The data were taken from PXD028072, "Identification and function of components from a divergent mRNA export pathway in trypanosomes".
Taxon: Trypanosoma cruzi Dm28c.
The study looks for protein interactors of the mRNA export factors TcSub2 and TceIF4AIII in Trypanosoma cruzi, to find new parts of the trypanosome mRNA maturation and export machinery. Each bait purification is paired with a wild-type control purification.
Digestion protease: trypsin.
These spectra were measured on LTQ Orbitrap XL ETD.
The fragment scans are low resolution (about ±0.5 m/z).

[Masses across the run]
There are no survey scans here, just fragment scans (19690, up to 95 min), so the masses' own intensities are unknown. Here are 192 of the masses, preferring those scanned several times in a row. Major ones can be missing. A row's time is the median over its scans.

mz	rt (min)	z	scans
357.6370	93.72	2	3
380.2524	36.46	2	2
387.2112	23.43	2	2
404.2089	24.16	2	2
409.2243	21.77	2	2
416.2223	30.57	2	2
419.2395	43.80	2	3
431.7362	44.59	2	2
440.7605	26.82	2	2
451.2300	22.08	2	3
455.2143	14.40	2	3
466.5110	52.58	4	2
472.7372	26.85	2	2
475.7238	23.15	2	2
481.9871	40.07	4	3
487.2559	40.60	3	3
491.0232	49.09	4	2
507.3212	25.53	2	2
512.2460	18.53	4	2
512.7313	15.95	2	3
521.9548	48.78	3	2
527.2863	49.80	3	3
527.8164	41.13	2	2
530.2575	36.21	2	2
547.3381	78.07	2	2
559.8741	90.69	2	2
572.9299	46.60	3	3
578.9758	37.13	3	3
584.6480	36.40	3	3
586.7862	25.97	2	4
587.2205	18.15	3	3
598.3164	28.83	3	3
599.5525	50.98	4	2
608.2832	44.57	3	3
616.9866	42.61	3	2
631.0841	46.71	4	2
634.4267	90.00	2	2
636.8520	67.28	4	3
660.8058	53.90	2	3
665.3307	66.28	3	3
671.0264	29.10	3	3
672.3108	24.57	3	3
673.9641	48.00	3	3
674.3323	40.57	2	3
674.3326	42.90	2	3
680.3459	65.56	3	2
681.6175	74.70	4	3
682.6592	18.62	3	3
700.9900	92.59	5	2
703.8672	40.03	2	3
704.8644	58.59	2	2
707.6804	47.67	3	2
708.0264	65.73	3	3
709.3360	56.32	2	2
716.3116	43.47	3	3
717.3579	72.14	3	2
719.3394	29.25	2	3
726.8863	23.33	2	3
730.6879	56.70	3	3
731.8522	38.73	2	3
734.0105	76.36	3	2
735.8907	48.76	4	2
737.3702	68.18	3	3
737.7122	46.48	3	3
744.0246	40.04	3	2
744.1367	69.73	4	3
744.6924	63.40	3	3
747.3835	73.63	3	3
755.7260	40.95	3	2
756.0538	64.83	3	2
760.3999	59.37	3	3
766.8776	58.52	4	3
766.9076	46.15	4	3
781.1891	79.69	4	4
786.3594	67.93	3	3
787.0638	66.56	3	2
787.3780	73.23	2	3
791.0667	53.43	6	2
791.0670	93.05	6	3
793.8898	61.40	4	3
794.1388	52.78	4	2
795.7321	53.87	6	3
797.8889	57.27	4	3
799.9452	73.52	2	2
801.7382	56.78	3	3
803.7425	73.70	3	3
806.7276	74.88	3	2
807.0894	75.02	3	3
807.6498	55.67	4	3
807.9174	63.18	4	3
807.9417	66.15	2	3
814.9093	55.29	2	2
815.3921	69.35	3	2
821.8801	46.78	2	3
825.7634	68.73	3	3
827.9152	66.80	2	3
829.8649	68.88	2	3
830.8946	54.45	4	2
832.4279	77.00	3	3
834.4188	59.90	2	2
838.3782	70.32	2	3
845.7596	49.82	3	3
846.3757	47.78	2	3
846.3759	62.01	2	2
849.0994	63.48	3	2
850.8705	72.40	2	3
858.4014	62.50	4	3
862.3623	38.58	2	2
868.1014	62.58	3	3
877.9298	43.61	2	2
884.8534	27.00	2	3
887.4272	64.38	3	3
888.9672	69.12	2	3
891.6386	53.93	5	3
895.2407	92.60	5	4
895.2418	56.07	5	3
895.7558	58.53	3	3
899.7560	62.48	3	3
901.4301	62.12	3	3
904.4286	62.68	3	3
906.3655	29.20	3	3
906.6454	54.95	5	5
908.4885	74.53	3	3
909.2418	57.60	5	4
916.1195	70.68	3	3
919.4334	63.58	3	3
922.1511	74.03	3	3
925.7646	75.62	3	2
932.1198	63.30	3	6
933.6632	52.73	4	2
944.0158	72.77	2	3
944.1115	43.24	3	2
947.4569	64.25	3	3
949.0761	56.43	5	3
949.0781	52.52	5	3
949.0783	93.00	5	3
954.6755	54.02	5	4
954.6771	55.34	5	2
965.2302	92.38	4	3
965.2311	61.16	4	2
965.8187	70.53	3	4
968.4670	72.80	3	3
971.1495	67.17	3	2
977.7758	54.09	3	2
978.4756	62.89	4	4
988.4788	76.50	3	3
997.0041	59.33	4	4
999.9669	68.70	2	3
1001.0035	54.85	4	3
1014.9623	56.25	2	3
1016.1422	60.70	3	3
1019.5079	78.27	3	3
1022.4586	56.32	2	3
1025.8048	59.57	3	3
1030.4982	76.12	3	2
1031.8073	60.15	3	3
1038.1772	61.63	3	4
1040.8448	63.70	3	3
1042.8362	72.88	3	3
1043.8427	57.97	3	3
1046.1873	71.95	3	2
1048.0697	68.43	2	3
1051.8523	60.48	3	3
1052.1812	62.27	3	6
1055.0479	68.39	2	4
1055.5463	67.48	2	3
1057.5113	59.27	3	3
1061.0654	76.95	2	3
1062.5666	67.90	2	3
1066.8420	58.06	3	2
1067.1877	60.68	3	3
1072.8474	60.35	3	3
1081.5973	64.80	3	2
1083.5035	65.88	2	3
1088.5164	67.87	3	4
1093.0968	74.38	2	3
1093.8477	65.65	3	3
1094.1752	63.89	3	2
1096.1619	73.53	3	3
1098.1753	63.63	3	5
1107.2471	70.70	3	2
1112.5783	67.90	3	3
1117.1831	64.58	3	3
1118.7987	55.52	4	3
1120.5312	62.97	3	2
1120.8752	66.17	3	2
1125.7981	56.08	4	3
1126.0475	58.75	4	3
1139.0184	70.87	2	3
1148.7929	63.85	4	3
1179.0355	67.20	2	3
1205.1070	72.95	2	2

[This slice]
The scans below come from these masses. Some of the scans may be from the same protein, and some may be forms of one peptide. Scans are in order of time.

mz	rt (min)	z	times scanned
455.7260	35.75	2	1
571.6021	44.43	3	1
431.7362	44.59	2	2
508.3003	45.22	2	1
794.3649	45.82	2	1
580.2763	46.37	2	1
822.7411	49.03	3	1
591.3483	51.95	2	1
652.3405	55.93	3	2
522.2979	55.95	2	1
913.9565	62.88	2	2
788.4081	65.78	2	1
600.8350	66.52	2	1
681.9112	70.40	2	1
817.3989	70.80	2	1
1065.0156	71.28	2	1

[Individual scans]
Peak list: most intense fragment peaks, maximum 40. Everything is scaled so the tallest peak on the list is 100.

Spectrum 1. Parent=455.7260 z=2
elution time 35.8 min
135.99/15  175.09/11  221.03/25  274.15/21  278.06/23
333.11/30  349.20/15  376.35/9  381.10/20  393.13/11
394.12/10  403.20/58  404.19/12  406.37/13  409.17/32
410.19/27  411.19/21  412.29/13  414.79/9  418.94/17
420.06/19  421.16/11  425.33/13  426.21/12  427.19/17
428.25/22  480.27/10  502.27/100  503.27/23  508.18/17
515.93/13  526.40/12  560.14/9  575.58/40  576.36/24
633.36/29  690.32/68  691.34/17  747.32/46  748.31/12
Peptide call: YGGMVEVR, probability 99%
Fragment matches: y1 = 175.09 | y2 = 274.15 | y3 = 403.20 | y4 = 502.27 | y5 = 633.36 | y6 = 690.32 | y7 = 747.32 | b2 = 221.03 | b3 = 278.06 | b4 = 409.17 | b5 = 508.18 | a4 = 381.10 | y3 isotope = 404.19 | y4 isotope = 503.27 | y6 isotope = 691.34 | y7 isotope = 748.31

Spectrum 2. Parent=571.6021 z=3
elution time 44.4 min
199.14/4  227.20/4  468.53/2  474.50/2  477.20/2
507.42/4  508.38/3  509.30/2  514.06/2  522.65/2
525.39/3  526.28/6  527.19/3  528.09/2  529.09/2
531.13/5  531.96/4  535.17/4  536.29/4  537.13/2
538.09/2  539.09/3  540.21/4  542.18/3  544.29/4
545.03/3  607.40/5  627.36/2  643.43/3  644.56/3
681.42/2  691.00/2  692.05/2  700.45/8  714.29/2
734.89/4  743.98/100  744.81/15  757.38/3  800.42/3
Peptide call: LISWYDNETGYSHK, probability 99%
Fragment matches: y10++ = 607.40 | y11++ = 700.45 | y12++ = 743.98 | y13++ = 800.42 | b2 = 227.20 | a2 = 199.14

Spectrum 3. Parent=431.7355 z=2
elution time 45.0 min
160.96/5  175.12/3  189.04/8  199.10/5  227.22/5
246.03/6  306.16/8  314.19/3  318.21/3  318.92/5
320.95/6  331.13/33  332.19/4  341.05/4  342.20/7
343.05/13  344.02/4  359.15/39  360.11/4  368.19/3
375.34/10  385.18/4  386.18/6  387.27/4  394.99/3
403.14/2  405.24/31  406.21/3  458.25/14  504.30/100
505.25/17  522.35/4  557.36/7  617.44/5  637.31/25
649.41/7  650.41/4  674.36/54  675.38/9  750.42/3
Peptide call: GMGIVVMR, probability 99%
Fragment matches: y1 = 175.12 | y2 = 306.16 | y3 = 405.24 | y4 = 504.30 | y5 = 617.44 | y6 = 674.36 | b2 = 189.04 | b3 = 246.03 | b4 = 359.15 | b5 = 458.25 | b6 = 557.36 | b4 isotope = 360.11 | y3 isotope = 406.21 | y4 isotope = 505.25 | y6 isotope = 675.38

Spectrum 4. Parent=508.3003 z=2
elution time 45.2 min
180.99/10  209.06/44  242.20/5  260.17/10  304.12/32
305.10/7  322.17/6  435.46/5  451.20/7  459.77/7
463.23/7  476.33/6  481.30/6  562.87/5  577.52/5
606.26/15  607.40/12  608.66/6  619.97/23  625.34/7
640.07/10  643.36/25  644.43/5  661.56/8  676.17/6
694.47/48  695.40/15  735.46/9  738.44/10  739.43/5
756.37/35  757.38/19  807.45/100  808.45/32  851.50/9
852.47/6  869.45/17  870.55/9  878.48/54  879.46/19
Peptide call: HALSSFLLK, probability 99%
Fragment matches: y2 = 260.17 | y6 = 694.47 | y7 = 807.45 | y8 = 878.48 | b2 = 209.06 | b3 = 322.17 | b6 = 643.36 | b7 = 756.37 | b8 = 869.45 | y2-H2O = 242.20 | b6-H2O = 625.34 | b7-H2O = 738.44 | b8-H2O = 851.50 | a2 = 180.99 | b3-H2O or y5++ = 304.12 | b6 isotope = 644.43 | y6 isotope = 695.40 | b7-H2O isotope = 739.43 | b7 isotope = 757.38 | y7 isotope = 808.45 | b8 isotope = 870.55 | y8 isotope = 879.46

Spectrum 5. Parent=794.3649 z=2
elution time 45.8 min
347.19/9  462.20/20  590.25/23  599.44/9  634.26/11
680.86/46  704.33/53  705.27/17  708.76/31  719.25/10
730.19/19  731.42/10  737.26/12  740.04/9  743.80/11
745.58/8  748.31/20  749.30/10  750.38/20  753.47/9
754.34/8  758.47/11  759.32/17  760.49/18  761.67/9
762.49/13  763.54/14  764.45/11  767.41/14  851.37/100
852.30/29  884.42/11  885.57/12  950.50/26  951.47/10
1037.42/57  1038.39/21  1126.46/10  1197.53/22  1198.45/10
Peptide call: GAVYC(+57.02)SVFNQDATR, probability 99%
Fragment matches: y3 = 347.19 | y4 = 462.20 | y5 = 590.25 | y6 = 704.33 | y7 = 851.37 | y8 = 950.50 | y9 = 1037.42 | y10 = 1197.53 | y10++ = 599.44 | y11++ = 680.86 | b7 = 737.26 | b8 = 884.42 | b10 = 1126.46 | b7-H2O = 719.25 | y6 isotope = 705.27 | y7 isotope = 852.30 | y8 isotope = 951.47 | y9 isotope = 1038.39 | y10 isotope = 1198.45

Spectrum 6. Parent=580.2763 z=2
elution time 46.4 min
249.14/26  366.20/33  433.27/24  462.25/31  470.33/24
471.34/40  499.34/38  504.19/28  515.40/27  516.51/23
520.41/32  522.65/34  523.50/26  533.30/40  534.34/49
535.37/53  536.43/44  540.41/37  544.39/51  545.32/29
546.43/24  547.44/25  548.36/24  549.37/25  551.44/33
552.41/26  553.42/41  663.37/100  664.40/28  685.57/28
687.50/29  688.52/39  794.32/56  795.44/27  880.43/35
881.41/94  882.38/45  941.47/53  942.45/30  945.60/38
Peptide call: FAFMTEANTK, probability 85%
Fragment matches: y4 = 433.27 | y6 = 663.37 | y7 = 794.32 | y8 = 941.47 | y8++ = 471.34 | b3 = 366.20 | y6 isotope = 664.40 | y7 isotope = 795.44 | y8 isotope = 942.45

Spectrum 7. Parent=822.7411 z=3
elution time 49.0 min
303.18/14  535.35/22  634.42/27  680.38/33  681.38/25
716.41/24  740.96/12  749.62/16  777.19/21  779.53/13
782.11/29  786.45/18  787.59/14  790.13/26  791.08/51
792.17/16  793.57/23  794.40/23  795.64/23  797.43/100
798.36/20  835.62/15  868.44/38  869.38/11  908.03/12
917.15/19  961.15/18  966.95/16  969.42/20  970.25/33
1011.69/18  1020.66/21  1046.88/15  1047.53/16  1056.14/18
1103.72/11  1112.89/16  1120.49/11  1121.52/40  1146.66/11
Peptide call: ELLATGAVQHDYAQTAYVC(+57.02)TVR, probability 99%
Fragment matches: y4 = 535.35 | y5 = 634.42 | y6 = 797.43 | y7 = 868.44 | y8 = 969.42 | y17++ = 970.25 | y19++ = 1056.14 | y20++ = 1112.89 | b14++ = 749.62 | b16++ = 835.62 | b17++ = 917.15 | b18++ = 966.95 | b21++ = 1146.66 | y17-H2O++ = 961.15 | y18-H2O++ = 1011.69 | y20-H2O++ = 1103.72 | b15-H2O++ = 791.08 | b17-H2O++ = 908.03 | y18++ or b10 = 1020.66 | y6 isotope = 798.36 | y7 isotope = 869.38

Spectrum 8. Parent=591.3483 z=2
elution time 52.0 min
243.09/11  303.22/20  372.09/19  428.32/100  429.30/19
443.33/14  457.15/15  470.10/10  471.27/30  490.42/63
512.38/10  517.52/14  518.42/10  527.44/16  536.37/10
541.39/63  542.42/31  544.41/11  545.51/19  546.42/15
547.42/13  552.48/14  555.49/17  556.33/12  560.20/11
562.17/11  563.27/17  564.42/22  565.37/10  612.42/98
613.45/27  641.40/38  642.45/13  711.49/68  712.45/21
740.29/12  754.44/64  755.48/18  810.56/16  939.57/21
Peptide call: IEEVVALPVGR, probability 99%
Fragment matches: y4 = 428.32 | y5 = 541.39 | y6 = 612.42 | y7 = 711.49 | y8 = 810.56 | y9 = 939.57 | b2 = 243.09 | b3 = 372.09 | b4 = 471.27 | b6 = 641.40 | b7 = 754.44 | a4 = 443.33 | y4 isotope = 429.30 | y6 isotope = 613.45 | b6 isotope = 642.45 | y7 isotope = 712.45 | b7 isotope = 755.48

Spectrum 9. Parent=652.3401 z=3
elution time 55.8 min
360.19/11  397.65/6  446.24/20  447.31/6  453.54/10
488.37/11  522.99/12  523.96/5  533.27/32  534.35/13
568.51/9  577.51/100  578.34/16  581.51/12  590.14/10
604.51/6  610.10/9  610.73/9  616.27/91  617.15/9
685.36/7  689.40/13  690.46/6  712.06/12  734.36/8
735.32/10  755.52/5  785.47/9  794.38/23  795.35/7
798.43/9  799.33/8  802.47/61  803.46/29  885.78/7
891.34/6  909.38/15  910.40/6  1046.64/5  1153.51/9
Peptide call: KLFVSNLPFDC(+57.02)TSSALR, probability 99%
Fragment matches: y4 = 446.24 | y5 = 533.27 | y7 = 794.38 | y7++ = 397.65 | y8 = 909.38 | y10 = 1153.51 | y10++ = 577.51 | y13++ = 734.36 | b4 = 488.37 | b6 = 689.40 | b7 = 802.47 | b9 = 1046.64 | b10++ = 581.51 | b12++ = 712.06 | b13++ = 755.52 | y6-H2O = 616.27 | b7-NH3 = 785.47 | y4 isotope = 447.31 | y5 isotope = 534.35 | y6-H2O isotope = 617.15 | b6 isotope = 690.46 | y7 isotope = 795.35 | b7 isotope = 803.46 | y8 isotope = 910.40

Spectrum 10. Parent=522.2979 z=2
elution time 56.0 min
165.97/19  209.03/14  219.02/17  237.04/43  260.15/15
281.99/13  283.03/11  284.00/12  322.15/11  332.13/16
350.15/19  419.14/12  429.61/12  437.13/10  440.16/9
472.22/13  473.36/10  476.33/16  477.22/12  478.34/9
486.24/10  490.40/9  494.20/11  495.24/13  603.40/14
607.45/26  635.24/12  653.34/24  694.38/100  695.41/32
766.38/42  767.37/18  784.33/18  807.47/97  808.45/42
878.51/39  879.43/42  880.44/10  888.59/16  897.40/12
Relative to scan 4, this peptide measures about 28.00 Da heavier. Shared peaks include that scan's y2, y6, y7 and y8. Shifted by that mass: that scan's b2 to 237.04, b3 to 350.15, b7 to 784.33, b8 to 897.40.
Peptide call: (+27.99)-HALSSFLLK, probability 85%
Fragment matches: y2 = 260.15 | y5 = 607.45 | y6 = 694.38 | y7 = 807.47 | y8 = 878.51 | b1 = 165.97 | b2 = 237.04 | b3 = 350.15 | b4 = 437.13 | b7 = 784.33 | b8 = 897.40 | b2-H2O = 219.02 | b3-H2O = 332.13 | b4-H2O = 419.14 | b6-H2O = 653.34 | b7-H2O = 766.38 | b8-H2O = 879.43 | a2 = 209.03 | a3 = 322.15 | y6 isotope = 695.41 | b7-H2O isotope = 767.37 | y7 isotope = 808.45 | b8-H2O isotope = 880.44

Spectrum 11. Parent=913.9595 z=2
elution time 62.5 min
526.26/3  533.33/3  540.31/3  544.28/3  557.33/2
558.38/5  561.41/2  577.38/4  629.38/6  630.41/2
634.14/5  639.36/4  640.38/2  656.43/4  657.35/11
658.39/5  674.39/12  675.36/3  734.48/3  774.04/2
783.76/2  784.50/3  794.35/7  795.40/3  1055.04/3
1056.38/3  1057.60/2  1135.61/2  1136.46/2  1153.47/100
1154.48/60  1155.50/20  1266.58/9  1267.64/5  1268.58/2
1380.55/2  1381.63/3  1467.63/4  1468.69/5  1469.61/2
Against scan 9, the neutral mass is about 128.09 Da lighter. Shared peaks include that scan's y7, y10, y10++ and y13++. Shifted by that mass: scan 9's b6 to 561.41 (b5 here), b7 to 674.39 (b6 here).
Peptide call: LFVSNLPFDC(+57.02)TSSALR, probability 99%
Fragment matches: y7 = 794.35 | y9 = 1056.38 | y10 = 1153.47 | y10++ = 577.38 | y11 = 1266.58 | y12 = 1380.55 | y13 = 1467.63 | y13++ = 734.48 | y14++ = 783.76 | b5 = 561.41 | b6 = 674.39 | b12 = 1381.63 | b13 = 1468.69 | y10-NH3 = 1136.46 | b5-NH3 = 544.28 | b6-H2O = 656.43 | b6-NH3 = 657.35 | b6-NH3 isotope = 658.39 | b6 isotope = 675.36 | y7 isotope = 795.40 | y10 isotope = 1154.48 | y11 isotope = 1267.64 | b13 isotope = 1469.61

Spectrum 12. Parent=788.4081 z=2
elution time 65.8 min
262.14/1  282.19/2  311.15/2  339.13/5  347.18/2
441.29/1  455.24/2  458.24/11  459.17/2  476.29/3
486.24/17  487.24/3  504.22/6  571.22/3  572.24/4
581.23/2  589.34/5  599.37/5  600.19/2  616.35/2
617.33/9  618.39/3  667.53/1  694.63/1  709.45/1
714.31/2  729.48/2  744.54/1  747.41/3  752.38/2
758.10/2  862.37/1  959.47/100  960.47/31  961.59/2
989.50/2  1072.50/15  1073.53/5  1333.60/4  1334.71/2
Peptide call: EIGGFIPDMAAEVVK, probability 90%
Fragment matches: y6 = 616.35 | y7 = 747.41 | y9 = 959.47 | y10 = 1072.50 | y13 = 1333.60 | b5 = 504.22 | b6 = 617.33 | b4-H2O = 339.13 | b5-H2O = 486.24 | a5 = 476.29 | a6 = 589.34 | b6 isotope = 618.39 | y10 isotope = 1073.53 | y13 isotope = 1334.71

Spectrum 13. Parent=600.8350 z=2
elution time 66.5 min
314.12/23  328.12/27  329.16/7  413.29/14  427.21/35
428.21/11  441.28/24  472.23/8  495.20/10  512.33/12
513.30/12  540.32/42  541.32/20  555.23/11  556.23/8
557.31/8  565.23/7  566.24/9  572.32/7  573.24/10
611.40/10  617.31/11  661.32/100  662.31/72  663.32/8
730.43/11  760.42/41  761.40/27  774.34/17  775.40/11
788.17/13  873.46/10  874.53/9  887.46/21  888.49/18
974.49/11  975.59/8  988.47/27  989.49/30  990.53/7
Peptide call: VLDLVAYISAH, probability 99%
Fragment matches: y3 = 314.12 | y4 = 427.21 | y6 = 661.32 | y7 = 760.42 | y8 = 873.46 | y9 = 988.47 | b3 = 328.12 | b4 = 441.28 | b5 = 540.32 | b6 = 611.40 | b7 = 774.34 | b8 = 887.46 | b9 = 974.49 | y5-H2O = 572.32 | a4 = 413.29 | a5 = 512.33 | y4 isotope = 428.21 | b7 isotope = 775.40 | b9 isotope = 975.59

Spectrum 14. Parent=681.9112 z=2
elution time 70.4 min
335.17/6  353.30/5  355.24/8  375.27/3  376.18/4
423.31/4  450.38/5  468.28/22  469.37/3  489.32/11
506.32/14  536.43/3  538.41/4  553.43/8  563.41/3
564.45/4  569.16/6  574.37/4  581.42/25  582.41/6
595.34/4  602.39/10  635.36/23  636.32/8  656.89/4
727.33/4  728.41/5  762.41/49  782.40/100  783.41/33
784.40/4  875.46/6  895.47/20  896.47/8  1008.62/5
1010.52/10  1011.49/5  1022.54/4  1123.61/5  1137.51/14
Peptide call: LLQLIPSFIYR, probability 90%
Fragment matches: y6 = 782.40 | y7 = 895.47 | b3 = 355.24 | b4 = 468.28 | b5 = 581.42 | b4-H2O = 450.38 | b5-H2O = 563.41 | b5-NH3 = 564.45 | a5 = 553.43 | b4 isotope = 469.37 | b5 isotope = 582.41 | y6 isotope = 783.41 | y7 isotope = 896.47

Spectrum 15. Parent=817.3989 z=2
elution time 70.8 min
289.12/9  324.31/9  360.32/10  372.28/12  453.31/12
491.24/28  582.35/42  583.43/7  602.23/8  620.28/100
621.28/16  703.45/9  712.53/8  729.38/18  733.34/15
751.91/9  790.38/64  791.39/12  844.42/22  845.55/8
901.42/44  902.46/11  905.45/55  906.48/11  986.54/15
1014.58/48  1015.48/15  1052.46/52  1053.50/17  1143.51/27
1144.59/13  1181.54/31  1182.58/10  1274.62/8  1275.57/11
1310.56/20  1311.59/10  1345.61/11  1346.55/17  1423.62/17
Peptide call: (+26.02)-LAIEEFDGIEMANR, probability 90%
Fragment matches: y2 = 289.12 | y3 = 360.32 | y4 = 491.24 | y5 = 620.28 | y6 = 733.34 | y7 = 790.38 | y8 = 905.45 | y9 = 1052.46 | y10 = 1181.54 | y11 = 1310.56 | y12 = 1423.62 | y12++ = 712.53 | b3 = 324.31 | b4 = 453.31 | b5 = 582.35 | b6 = 729.38 | b7 = 844.42 | b8 = 901.42 | b9 = 1014.58 | b10 = 1143.51 | b11 = 1274.62 | b12 = 1345.61 | y5-H2O = 602.23 | y12-H2O++ = 703.45 | a9 = 986.54 | b5 isotope = 583.43 | y5 isotope = 621.28 | y7 isotope = 791.39 | b7 isotope = 845.55 | b8 isotope = 902.46 | y8 isotope = 906.48 | b9 isotope = 1015.48 | y9 isotope = 1053.50 | b10 isotope = 1144.59 | y10 isotope = 1182.58 | y11 isotope = 1311.59

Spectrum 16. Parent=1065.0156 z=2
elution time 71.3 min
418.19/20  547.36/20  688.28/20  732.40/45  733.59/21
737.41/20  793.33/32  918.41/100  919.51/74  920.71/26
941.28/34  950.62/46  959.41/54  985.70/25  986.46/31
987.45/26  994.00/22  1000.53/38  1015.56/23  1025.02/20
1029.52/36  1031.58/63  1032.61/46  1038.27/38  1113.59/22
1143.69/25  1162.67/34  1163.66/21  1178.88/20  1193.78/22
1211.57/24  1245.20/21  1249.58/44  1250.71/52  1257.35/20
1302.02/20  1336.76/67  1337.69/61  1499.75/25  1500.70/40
Peptide call: LVTGSGDYSSMIWNAITGEK, probability 90%
Fragment matches: y5 = 547.36 | y7 = 732.40 | y8 = 918.41 | y9 = 1031.58 | y10 = 1162.67 | y11 = 1249.58 | y12 = 1336.76 | y13 = 1499.75 | y18++ = 959.41 | b8 = 793.33 | b12 = 1211.57 | y7 isotope = 733.59 | y8 isotope = 919.51 | y9 isotope = 1032.61 | y10 isotope = 1163.66 | y12 isotope = 1337.69

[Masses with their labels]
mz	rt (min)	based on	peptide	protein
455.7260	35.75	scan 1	YGGMVEVR	Glyceraldehyde-3-phosphate dehydrogenase (A0A2V2WDQ4)
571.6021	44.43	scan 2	LISWYDNETGYSHK	Glyceraldehyde-3-phosphate dehydrogenase (A0A2V2WDQ4)
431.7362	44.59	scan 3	GMGIVVMR	RNA-binding protein (V5BNY3)
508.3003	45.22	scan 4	HALSSFLLK	Uncharacterized protein (V5BT90)
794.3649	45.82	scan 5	GAVYC(+57.02)SVFNQDATR	Serine-threonine kinase receptor-associated protein (V5BQL6)
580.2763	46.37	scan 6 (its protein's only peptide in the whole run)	FAFMTEANTK	C3H1-type domain-containing protein (V5BR57) (rests on one peptide)
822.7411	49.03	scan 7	ELLATGAVQHDYAQTAYVC(+57.02)TVR	Monooxygenase (V5B825)
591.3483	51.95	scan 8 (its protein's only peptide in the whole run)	IEEVVALPVGR	Uncharacterized protein (V5ASZ8) (rests on one peptide)
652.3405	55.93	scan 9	KLFVSNLPFDC(+57.02)TSSALR	RNA-binding protein (V5BNY3)
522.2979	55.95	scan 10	(+27.99)-HALSSFLLK	Uncharacterized protein (V5BT90)
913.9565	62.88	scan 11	LFVSNLPFDC(+57.02)TSSALR	RNA-binding protein (V5BNY3)
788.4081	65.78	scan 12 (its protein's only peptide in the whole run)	EIGGFIPDMAAEVVK	methylcrotonoyl-CoA carboxylase (V5BWB7) (rests on one peptide)
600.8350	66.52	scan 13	VLDLVAYISAH	Glyceraldehyde-3-phosphate dehydrogenase (A0A2V2WDQ4)
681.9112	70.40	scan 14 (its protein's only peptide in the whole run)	LLQLIPSFIYR	AB hydrolase-1 domain-containing protein (V5DMC3) (rests on one peptide)
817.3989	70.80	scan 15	(+26.02)-LAIEEFDGIEMANR	RNA-binding protein (V5BNY3)
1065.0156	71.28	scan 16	LVTGSGDYSSMIWNAITGEK	Serine-threonine kinase receptor-associated protein (V5BQL6)

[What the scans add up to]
- Scans 1, 2 and 13: 3 peptides of Glyceraldehyde-3-phosphate dehydrogenase (C3747_110g30, A0A2V2WDQ4). These scans cover residues 60-67 and 314-338 of its 338 residues.
- Scans 3, 9, 11 and 15: 4 peptides of RNA-binding protein (TCDM_03380, V5BNY3). These scans cover residues 197-213, 237-244 and 251-264 of its 276 residues.
- Scans 5 and 16: 2 peptides of Serine-threonine kinase receptor-associated protein (TCDM_04541, V5BQL6). These scans cover residues 85-118 of its 326 residues.